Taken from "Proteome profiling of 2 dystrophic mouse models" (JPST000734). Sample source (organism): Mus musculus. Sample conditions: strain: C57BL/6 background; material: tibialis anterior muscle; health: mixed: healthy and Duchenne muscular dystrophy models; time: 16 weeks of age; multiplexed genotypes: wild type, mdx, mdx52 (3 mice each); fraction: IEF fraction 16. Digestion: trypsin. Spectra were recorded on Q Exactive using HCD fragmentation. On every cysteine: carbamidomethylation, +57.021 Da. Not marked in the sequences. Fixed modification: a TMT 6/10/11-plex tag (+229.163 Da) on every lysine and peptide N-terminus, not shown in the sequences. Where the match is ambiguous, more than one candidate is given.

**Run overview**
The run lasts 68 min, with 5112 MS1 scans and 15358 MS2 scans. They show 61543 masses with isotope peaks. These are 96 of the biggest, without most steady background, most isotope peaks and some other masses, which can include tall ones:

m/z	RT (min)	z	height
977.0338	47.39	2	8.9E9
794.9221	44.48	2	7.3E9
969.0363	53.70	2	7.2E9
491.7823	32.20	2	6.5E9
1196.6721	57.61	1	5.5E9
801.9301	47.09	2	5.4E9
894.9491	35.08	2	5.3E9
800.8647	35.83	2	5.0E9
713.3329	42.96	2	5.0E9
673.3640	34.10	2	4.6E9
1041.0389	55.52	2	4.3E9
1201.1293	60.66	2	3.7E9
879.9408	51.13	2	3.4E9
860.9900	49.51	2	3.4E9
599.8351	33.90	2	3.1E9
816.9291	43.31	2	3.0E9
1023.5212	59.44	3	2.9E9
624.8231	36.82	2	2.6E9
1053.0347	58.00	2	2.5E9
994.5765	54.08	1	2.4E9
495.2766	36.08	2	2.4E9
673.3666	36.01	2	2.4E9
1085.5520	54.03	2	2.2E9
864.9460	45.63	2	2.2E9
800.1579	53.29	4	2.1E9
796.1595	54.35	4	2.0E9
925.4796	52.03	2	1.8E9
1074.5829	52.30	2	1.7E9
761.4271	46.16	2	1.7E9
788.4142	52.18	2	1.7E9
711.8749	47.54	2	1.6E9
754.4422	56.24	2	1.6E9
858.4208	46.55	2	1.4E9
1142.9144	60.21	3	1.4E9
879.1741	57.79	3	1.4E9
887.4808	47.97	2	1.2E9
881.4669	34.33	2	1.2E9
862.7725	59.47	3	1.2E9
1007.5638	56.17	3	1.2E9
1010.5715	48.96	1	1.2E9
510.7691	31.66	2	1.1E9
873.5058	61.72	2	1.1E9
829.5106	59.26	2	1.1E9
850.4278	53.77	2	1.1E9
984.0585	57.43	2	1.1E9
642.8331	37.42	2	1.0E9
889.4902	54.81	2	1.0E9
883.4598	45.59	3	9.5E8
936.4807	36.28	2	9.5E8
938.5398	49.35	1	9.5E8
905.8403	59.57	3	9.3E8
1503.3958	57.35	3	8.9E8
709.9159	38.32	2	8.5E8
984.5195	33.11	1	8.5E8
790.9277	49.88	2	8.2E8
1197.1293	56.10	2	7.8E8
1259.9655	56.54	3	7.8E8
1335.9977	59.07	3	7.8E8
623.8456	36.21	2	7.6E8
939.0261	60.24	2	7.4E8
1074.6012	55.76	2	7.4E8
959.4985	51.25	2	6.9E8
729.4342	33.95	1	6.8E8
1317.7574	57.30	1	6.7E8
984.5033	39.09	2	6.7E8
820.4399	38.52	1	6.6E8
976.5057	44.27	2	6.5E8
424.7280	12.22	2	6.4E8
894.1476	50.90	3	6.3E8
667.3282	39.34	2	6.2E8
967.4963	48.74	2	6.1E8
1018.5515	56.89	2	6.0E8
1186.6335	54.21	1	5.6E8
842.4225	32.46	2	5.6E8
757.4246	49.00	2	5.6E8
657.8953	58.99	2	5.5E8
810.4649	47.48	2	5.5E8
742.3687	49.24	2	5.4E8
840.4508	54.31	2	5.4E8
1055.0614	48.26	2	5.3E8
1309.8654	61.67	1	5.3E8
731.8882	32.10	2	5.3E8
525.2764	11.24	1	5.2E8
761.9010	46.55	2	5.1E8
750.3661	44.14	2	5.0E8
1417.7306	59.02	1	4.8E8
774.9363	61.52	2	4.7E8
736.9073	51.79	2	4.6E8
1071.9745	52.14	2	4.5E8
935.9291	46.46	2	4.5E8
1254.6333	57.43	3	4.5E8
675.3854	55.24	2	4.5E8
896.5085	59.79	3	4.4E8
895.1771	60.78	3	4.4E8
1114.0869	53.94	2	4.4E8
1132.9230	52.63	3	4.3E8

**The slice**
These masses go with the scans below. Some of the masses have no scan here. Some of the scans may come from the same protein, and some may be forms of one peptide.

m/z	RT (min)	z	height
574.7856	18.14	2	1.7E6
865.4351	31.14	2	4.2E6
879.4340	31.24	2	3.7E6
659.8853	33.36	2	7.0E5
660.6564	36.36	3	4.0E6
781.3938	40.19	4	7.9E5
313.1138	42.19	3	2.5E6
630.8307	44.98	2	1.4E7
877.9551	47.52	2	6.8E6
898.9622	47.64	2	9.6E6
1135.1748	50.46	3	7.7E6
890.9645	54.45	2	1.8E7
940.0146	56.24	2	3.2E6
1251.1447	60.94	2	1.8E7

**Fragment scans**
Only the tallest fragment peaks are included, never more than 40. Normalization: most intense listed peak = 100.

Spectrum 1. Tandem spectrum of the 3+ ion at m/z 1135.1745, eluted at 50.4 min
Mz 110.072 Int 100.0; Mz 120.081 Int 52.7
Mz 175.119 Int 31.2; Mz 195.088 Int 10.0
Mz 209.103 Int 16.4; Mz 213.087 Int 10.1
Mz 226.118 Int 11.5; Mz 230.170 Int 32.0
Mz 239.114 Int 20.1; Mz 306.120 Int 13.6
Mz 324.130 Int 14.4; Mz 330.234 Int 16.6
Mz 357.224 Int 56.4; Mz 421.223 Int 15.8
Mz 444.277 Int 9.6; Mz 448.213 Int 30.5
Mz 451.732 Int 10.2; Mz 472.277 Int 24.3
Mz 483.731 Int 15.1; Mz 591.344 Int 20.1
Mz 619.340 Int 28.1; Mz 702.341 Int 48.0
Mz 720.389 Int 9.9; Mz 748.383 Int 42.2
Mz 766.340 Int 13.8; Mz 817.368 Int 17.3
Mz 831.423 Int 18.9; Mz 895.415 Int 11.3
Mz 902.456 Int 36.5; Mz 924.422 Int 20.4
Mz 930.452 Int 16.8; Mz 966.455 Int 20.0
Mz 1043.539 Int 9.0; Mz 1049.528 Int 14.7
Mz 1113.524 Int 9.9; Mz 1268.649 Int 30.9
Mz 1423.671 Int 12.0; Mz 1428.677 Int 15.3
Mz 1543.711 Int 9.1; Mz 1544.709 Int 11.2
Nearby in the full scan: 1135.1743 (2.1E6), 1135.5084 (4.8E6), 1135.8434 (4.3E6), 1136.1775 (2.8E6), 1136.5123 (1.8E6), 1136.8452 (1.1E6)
Candidate sequences:
  QNFEM(+15.99)AFSSAETHADCPQLLDTEDM(+15.99)VR (confidence 90%)
Ion assignments: 110.072 = Imm-H, 120.081 = Imm-F, 175.119 = y1, 209.103 = internal-HA, 226.118 = internal-PQ, 230.170 = intact tag, 239.114 = internal-TH, 324.130 = internal-HAD, 330.234 = a1, 357.224 = y3-CH4SO, 421.223 = y3, 444.277 = a2, 472.277 = b2, 591.344 = a3, 619.340 = b3, 702.341 = y6-CH4SO, 720.389 = a4, 748.383 = b4, 766.340 = y6, 817.368 = y7-CH4SO, 831.423 = b5-CH4SO, 895.415 = b5, 902.456 = b6-CH4SO, 930.452 = y8-CH4SO, 966.455 = b6, 1043.539 = y9-CH4SO, 1049.528 = b7-CH4SO, 1113.524 = b7, 1268.649 = y11-CH4SO, 1423.671 = b11-CH4SO, 1428.677 = y12-CH4SO, 1543.711 = y13-CH4SO, 1544.709 = y13-CH4SO 13C

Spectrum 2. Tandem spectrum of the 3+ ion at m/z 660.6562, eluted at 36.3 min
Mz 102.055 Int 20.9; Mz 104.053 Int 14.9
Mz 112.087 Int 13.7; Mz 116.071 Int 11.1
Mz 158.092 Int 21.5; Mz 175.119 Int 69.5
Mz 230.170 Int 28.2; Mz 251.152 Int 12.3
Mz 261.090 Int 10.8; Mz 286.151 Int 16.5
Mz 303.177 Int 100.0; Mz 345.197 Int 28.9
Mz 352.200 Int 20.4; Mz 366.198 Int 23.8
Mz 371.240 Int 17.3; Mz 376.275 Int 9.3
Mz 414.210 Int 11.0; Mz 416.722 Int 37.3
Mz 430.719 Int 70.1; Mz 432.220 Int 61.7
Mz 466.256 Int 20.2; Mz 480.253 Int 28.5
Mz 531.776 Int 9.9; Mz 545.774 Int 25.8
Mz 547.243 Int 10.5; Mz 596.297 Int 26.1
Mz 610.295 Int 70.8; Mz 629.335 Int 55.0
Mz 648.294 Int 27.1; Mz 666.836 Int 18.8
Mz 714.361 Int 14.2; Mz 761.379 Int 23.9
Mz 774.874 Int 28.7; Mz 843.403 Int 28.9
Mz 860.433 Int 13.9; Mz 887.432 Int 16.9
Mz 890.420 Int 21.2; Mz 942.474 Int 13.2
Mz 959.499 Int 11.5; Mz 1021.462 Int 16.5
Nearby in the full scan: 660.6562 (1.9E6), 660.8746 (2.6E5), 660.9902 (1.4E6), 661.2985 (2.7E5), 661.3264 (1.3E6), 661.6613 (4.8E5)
Candidate sequences:
  DRTEEVMELTDEQR (confidence 99%)
Ion assignments: 102.055 = Imm-E, 104.053 = Imm-M, 112.087 = Imm-R-NH3, 158.092 = y1-NH3, 175.119 = y1, 230.170 = intact tag, 251.152 = b2^2+, 261.090 = internal-ME, 286.151 = y2-NH3, 303.177 = y2, 345.197 = b1, 366.198 = b4^2+, 414.210 = y3-H2O, 430.719 = b5^2+, 432.220 = y3, 480.253 = b6^2+, 545.774 = b7^2+, 547.243 = y4, 610.295 = b8^2+, 648.294 = y5, 666.836 = b9^2+, 714.361 = b4-NH3, 761.379 = y6, 774.874 = b11^2+, 843.403 = b5-NH3, 860.433 = b5, 890.420 = y7, 942.474 = b6-NH3, 959.499 = b6, 1021.462 = y8

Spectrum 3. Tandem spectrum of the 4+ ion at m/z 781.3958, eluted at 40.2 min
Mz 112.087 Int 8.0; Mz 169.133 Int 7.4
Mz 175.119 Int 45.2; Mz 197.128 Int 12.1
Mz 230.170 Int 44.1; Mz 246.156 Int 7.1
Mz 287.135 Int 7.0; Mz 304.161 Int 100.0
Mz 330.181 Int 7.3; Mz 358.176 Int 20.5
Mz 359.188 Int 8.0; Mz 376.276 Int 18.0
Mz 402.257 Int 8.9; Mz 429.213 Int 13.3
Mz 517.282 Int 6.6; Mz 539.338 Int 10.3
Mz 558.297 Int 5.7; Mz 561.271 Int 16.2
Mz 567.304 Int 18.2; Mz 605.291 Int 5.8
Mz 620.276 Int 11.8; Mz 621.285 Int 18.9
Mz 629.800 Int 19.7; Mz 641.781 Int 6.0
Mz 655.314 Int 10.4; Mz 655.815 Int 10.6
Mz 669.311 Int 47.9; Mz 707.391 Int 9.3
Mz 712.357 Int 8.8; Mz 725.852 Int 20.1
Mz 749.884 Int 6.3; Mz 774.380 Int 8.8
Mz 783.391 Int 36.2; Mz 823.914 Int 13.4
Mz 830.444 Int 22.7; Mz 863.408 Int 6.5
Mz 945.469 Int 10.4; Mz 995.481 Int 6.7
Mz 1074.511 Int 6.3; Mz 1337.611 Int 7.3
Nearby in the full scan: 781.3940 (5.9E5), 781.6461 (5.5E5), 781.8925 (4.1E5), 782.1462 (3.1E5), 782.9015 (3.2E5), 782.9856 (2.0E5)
Candidate sequences:
  ESDRYPSGSEIPVVEDEEKVDER (confidence 90%)
Ion assignments: 112.087 = Imm-R-NH3, 169.133 = internal-PV-CO, 175.119 = y1, 197.128 = internal-PV, 230.170 = intact tag, 287.135 = y2-NH3, 304.161 = y2, 359.188 = b4^2+, 561.271 = b3, 567.304 = y7^2+, 669.311 = b10^2+, 725.852 = b11^2+, 774.380 = b12^2+, 823.914 = b13^2+, 863.408 = b5-NH3, 995.481 = b16^2+, 1337.611 = b10

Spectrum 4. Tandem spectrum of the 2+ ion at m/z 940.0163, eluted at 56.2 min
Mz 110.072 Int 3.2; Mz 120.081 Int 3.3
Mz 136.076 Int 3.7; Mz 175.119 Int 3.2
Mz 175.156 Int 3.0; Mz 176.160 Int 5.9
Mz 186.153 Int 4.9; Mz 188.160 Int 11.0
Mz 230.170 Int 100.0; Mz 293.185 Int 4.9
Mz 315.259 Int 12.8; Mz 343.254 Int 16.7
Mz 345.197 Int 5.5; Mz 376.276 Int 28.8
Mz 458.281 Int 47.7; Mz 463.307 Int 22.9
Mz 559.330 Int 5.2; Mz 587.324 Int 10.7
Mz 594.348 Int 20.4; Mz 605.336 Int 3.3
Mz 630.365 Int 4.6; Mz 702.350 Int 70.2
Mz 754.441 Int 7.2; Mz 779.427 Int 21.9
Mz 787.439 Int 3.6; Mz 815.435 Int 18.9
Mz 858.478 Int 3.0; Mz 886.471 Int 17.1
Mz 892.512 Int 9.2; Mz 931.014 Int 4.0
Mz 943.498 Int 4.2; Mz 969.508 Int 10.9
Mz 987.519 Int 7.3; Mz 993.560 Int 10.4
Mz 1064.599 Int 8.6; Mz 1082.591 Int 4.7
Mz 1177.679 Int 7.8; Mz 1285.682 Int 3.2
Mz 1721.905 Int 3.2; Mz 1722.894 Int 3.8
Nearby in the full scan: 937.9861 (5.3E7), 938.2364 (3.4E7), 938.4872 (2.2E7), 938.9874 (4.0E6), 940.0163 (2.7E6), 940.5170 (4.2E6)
Candidate sequences:
  LDEDLATLGQMSK (confidence 99%)
Ion assignments: 230.170 = intact tag, 315.259 = a1, 343.254 = b1, 376.276 = y1, 458.281 = b2, 463.307 = y2, 559.330 = a3, 587.324 = b3, 594.348 = y3, 702.350 = b4, 779.427 = y5, 787.439 = a5, 815.435 = b5, 858.478 = a6, 886.471 = b6, 892.512 = y6, 931.014 = prec-H2O^2+, 969.508 = b7-H2O, 987.519 = b7, 993.560 = y7, 1064.599 = y8, 1082.591 = b8-H2O, 1177.679 = y9, 1285.682 = b10

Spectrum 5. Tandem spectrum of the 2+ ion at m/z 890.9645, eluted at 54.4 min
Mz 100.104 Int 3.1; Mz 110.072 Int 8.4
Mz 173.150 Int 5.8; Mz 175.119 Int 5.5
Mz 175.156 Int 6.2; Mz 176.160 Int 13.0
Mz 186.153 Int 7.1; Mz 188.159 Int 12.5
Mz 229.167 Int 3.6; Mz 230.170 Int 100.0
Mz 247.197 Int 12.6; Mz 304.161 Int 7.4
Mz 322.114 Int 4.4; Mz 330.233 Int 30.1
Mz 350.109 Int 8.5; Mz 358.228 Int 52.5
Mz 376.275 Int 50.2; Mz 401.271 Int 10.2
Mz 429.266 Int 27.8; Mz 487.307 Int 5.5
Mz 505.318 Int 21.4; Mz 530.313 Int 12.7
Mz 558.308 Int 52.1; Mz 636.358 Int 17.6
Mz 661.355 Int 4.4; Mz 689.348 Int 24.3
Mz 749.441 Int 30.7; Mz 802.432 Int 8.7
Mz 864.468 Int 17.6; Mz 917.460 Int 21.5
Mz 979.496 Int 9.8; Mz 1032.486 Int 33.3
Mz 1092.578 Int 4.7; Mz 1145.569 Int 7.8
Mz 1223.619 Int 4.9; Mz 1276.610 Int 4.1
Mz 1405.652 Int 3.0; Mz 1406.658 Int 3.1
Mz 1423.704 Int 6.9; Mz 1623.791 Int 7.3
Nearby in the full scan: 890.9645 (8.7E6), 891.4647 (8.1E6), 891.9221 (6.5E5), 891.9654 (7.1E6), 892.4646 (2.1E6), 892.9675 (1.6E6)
Candidate sequences:
  QAEMLDDLMEK (confidence 99%)
Ion assignments: 230.170 = intact tag, 330.233 = a1, 358.228 = b1, 376.275 = y1, 401.271 = a2, 429.266 = b2, 487.307 = y2-H2O, 505.318 = y2, 530.313 = a3, 558.308 = b3, 636.358 = y3, 661.355 = a4, 689.348 = b4, 749.441 = y4, 802.432 = b5, 864.468 = y5, 917.460 = b6, 979.496 = y6, 1032.486 = b7, 1092.578 = y7, 1145.569 = b8, 1223.619 = y8, 1276.610 = b9, 1405.652 = b10, 1406.658 = b10 13C, 1423.704 = y10

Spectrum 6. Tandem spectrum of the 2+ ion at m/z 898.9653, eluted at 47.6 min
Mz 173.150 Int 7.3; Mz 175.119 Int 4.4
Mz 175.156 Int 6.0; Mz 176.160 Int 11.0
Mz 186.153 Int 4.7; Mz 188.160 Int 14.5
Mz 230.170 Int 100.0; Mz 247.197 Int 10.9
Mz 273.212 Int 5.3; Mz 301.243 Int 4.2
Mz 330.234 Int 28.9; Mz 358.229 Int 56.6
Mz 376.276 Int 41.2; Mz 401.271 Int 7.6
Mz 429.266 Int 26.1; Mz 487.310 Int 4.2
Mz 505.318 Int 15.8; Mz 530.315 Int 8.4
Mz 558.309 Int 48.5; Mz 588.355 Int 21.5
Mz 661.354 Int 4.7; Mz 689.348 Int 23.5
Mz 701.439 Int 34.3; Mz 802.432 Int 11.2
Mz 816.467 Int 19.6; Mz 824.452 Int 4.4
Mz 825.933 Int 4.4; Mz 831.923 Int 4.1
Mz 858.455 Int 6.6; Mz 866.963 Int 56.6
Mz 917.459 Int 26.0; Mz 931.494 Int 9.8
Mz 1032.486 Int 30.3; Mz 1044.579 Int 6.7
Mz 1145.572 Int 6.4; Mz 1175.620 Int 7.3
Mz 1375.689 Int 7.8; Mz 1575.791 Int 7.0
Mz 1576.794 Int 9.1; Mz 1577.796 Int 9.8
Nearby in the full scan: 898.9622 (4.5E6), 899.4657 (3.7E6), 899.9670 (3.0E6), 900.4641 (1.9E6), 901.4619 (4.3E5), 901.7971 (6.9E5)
Compared with scan 5, the neutral mass is about 16.00 Da heavier. The peaks in common include that scan's b3, b4, b5, b6, b7, b8, y1 and y2.
Candidate sequences:
  QAEMLDDLM(+15.99)EK (confidence 99%)
Ion assignments: 230.170 = intact tag, 330.234 = a1, 358.229 = b1, 376.276 = y1, 401.271 = a2, 429.266 = b2, 487.310 = y2-H2O, 505.318 = y2, 530.315 = a3, 558.309 = b3, 588.355 = y3-CH4SO, 661.354 = a4, 689.348 = b4, 701.439 = y4-CH4SO, 802.432 = b5, 816.467 = y5-CH4SO, 866.963 = prec-CH4SO^2+, 917.459 = b6, 931.494 = y6-CH4SO, 1032.486 = b7, 1044.579 = y7-CH4SO, 1145.572 = b8, 1175.620 = y8-CH4SO, 1375.689 = y10-CH4SO

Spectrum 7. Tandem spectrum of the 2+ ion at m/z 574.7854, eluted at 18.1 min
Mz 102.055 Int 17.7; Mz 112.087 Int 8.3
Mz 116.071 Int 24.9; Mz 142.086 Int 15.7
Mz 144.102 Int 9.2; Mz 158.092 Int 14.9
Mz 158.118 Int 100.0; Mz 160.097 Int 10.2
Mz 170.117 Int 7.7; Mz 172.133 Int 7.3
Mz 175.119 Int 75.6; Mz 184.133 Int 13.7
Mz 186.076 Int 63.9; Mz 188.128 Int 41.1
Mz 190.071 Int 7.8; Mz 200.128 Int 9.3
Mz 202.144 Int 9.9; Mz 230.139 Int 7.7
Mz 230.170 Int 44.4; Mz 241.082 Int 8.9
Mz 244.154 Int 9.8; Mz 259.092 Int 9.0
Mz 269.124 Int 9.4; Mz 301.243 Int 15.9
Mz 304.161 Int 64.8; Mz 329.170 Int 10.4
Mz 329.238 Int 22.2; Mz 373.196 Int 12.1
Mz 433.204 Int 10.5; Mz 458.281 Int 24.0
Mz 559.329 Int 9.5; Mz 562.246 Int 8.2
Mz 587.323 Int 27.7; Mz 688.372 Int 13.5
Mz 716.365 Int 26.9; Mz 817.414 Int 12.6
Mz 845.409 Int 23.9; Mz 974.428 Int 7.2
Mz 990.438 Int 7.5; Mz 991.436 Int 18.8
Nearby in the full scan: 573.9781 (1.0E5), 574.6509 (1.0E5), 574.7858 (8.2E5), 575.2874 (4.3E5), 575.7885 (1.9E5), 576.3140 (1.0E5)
Candidate sequences:
  VEEEEER (confidence 99%)
Ion assignments: 102.055 = Imm-E, 112.087 = Imm-R-NH3, 158.092 = y1-NH3, 175.119 = y1, 230.170 = intact tag, 301.243 = a1, 304.161 = y2, 329.238 = b1, 433.204 = y3, 458.281 = b2, 559.329 = a3, 562.246 = y4, 587.323 = b3, 688.372 = a4, 716.365 = b4, 817.414 = a5, 845.409 = b5

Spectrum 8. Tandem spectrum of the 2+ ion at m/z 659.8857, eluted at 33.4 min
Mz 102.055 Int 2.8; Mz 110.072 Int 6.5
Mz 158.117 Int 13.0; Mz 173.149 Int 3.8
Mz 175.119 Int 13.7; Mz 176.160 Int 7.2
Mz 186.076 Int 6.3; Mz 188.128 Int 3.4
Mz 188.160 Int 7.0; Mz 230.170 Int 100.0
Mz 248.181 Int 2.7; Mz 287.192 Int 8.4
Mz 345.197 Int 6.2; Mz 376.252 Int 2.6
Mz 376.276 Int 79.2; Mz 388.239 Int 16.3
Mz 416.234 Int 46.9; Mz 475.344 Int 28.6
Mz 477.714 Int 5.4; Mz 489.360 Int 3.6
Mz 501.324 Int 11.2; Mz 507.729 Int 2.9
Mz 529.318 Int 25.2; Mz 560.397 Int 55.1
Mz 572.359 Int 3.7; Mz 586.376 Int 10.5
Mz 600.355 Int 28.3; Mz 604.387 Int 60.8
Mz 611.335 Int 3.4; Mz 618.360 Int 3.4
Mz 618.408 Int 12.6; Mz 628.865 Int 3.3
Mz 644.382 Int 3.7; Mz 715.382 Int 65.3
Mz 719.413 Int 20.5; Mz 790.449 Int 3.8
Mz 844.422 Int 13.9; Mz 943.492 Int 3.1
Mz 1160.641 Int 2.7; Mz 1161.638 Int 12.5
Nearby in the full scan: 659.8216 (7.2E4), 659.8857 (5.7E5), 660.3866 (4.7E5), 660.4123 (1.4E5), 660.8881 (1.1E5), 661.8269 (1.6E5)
Candidate sequences:
  GELAN(+0.98)EVK (confidence 99%)
Ion assignments: 102.055 = Imm-E, 230.170 = intact tag, 287.192 = b1, 376.276 = y1, 388.239 = a2, 416.234 = b2, 475.344 = y2, 501.324 = a3, 529.318 = b3, 572.359 = a4, 586.376 = y3-H2O, 600.355 = b4, 604.387 = y3, 715.382 = b5, 719.413 = y4, 790.449 = y5, 844.422 = b6, 943.492 = b7

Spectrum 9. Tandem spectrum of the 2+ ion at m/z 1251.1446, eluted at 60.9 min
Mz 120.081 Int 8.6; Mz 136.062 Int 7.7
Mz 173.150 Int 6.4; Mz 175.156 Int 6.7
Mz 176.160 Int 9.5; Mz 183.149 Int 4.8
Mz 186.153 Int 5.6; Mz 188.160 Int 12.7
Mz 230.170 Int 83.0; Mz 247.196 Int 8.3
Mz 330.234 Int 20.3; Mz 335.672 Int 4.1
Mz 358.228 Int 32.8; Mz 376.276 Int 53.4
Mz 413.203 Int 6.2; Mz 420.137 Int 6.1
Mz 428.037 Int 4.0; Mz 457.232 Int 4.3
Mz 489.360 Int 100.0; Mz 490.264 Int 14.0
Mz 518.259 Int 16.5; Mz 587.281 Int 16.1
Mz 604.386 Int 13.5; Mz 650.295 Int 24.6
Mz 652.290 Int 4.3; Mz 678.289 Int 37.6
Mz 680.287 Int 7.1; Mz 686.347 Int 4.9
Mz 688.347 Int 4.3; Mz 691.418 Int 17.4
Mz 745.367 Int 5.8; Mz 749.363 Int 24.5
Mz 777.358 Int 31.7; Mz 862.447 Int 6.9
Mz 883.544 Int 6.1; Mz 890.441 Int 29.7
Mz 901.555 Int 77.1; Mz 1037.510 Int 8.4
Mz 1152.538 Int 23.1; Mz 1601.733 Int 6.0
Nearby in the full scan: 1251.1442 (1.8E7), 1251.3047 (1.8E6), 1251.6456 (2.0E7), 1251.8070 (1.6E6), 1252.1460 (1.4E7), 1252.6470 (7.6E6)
Candidate sequences:
  QCCVLFDFVSDPLSDLK (confidence 99%)
Ion assignments: 120.081 = Imm-F, 230.170 = intact tag, 330.234 = a1, 358.228 = b1, 376.276 = y1, 413.203 = internal-SDPL, 420.137 = internal-CCV, 489.360 = y2, 490.264 = a2, 518.259 = b2, 604.386 = y3, 650.295 = a3, 678.289 = b3, 691.418 = y4, 749.363 = a4, 777.358 = b4, 862.447 = a5, 883.544 = y6-H2O, 890.441 = b5, 901.555 = y6, 1037.510 = b6, 1152.538 = b7

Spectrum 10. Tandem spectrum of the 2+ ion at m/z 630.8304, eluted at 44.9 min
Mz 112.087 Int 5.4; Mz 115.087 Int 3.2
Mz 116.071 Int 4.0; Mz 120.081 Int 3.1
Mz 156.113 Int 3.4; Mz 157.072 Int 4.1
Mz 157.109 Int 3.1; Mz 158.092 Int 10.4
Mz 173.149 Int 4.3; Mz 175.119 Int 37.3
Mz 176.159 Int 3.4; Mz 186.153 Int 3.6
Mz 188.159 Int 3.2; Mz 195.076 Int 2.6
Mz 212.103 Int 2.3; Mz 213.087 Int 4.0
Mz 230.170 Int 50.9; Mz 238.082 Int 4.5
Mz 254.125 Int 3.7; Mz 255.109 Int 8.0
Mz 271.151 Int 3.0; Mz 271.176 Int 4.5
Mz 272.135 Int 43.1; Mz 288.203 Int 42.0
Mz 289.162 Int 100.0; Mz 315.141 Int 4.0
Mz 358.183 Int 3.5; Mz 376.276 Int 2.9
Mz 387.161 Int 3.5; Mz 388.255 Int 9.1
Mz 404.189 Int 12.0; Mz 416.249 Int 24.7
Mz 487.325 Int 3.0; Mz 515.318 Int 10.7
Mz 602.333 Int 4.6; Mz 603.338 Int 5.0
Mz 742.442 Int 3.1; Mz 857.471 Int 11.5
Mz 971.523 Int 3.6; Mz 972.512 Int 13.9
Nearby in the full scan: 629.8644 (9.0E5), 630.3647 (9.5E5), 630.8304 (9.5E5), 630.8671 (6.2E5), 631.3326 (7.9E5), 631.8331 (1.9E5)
Candidate sequences:
  WVNLDN(+0.98)NR (confidence 99%)
Ion assignments: 112.087 = Imm-R-NH3, 157.109 = y1-H2O, 158.092 = y1-NH3, 175.119 = y1, 230.170 = intact tag, 271.151 = y2-H2O, 272.135 = y2-NH3, 289.162 = y2, 387.161 = y3-NH3, 388.255 = a1, 404.189 = y3, 416.249 = b1, 487.325 = a2, 515.318 = b2, 742.442 = b4, 857.471 = b5

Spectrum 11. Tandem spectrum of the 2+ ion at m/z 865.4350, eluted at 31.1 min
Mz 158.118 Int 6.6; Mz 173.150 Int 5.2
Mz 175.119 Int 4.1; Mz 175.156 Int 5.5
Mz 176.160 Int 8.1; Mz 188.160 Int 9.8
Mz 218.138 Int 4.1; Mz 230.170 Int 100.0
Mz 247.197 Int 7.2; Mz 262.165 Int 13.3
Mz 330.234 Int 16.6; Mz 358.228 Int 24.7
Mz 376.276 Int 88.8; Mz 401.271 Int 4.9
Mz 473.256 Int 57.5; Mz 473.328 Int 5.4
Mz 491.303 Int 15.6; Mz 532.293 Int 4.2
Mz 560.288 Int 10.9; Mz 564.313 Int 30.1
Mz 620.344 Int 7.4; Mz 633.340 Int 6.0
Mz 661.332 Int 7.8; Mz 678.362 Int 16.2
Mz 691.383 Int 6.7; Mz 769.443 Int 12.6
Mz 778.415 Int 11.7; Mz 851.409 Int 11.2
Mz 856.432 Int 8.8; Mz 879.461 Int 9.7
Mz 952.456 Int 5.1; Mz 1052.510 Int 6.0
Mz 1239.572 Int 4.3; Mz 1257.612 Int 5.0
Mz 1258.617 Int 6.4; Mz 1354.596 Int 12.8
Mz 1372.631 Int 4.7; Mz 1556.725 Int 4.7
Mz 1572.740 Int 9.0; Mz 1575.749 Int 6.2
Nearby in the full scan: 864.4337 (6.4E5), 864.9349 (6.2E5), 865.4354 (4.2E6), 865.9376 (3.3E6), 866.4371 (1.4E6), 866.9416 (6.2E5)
Candidate sequences:
  QDSTW(+3.99)TSAEDK (confidence 90%)
Ion assignments: 230.170 = intact tag, 330.234 = a1, 358.228 = b1, 376.276 = y1, 473.256 = b2, 491.303 = y2, 532.293 = a3, 560.288 = b3, 620.344 = y3, 633.340 = a4, 661.332 = b4, 691.383 = y4, 778.415 = y5, 851.409 = b5, 856.432 = prec-H2O^2+, 879.461 = y6, 952.456 = b6, 1052.510 = y7-NH3, 1239.572 = b9, 1257.612 = y9, 1258.617 = y9 13C, 1354.596 = b10, 1372.631 = y10

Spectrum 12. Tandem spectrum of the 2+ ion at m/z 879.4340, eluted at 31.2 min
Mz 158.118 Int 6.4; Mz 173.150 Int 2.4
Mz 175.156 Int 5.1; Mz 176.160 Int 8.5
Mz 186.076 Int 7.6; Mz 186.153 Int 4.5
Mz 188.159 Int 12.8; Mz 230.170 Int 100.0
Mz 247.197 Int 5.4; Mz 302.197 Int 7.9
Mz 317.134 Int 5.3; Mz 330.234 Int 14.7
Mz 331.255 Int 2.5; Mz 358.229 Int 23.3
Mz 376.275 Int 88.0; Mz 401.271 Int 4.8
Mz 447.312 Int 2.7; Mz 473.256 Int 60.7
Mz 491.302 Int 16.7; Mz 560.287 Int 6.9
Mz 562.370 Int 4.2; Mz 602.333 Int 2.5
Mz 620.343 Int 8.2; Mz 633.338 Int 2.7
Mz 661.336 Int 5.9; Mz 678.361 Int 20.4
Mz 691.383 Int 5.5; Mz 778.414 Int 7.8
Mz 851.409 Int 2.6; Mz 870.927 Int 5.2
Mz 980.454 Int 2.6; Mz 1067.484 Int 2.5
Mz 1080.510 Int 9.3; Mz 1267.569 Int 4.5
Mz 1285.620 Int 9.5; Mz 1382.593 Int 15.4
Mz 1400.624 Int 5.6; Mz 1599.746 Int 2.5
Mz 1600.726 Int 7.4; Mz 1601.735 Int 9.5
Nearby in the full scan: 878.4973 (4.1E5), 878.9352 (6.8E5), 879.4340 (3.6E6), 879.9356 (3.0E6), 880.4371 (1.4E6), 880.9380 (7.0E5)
Relative to scan 11, the neutral mass is about 28.00 Da heavier. Shared peaks include that scan's b2, b3, b4, y1, y2, y3, y4 and y5. Moved by the same mass: that scan's b6 to 980.454, b9 to 1267.569, b10 to 1382.593, y9 to 1285.620.
Candidate sequences:
  QDSTW(+31.99)TSAEDK (confidence 90%)
Ion assignments: 230.170 = intact tag, 330.234 = a1, 358.229 = b1, 376.275 = y1, 473.256 = b2, 491.302 = y2, 560.287 = b3, 602.333 = y3-H2O, 620.343 = y3, 633.338 = a4, 661.336 = b4, 691.383 = y4, 778.414 = y5, 870.927 = prec-NH3^2+, 980.454 = b6, 1067.484 = b7, 1080.510 = y7-NH3, 1267.569 = b9, 1285.620 = y9, 1382.593 = b10

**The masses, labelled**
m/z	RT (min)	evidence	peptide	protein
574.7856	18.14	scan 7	VEEEEER	Myh9 (or a close relative)
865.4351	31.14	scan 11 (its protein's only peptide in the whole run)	QDSTW(+3.99)TSAEDK	Cr1l (rests on one peptide)
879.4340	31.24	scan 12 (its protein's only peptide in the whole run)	QDSTW(+31.99)TSAEDK	Cr1l (rests on one peptide)
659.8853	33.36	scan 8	GELAN(+0.98)EVK	Myh9
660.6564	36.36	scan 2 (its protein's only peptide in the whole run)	DRTEEVMELTDEQR	Usp47 (rests on one peptide)
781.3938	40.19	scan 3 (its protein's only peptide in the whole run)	ESDRYPSGSEIPVVEDEEKVDER	Svil (rests on one peptide)
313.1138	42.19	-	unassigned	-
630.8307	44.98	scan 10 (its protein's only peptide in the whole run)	WVNLDN(+0.98)NR	Prelp (rests on one peptide)
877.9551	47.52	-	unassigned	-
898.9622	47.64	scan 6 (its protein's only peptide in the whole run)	QAEMLDDLM(+15.99)EK	Ak2 (rests on one peptide)
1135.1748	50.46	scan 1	QNFEM(+15.99)AFSSAETHADCPQLLDTEDM(+15.99)VR	Smtn
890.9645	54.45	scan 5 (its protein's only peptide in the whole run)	QAEMLDDLMEK	Ak2 (rests on one peptide)
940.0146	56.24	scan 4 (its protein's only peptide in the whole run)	LDEDLATLGQMSK	Arhgef17 (rests on one peptide)
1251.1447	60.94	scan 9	QCCVLFDFVSDPLSDLK	Ppp2r5c

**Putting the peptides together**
- Scans 7 and 8: 2 peptides of Myosin-9 (Myh9, Q8VDD5). These scans cover residues 924-930 and 1227-1234 of its 1960 residues. 1 of the peptides could also come from a close relative.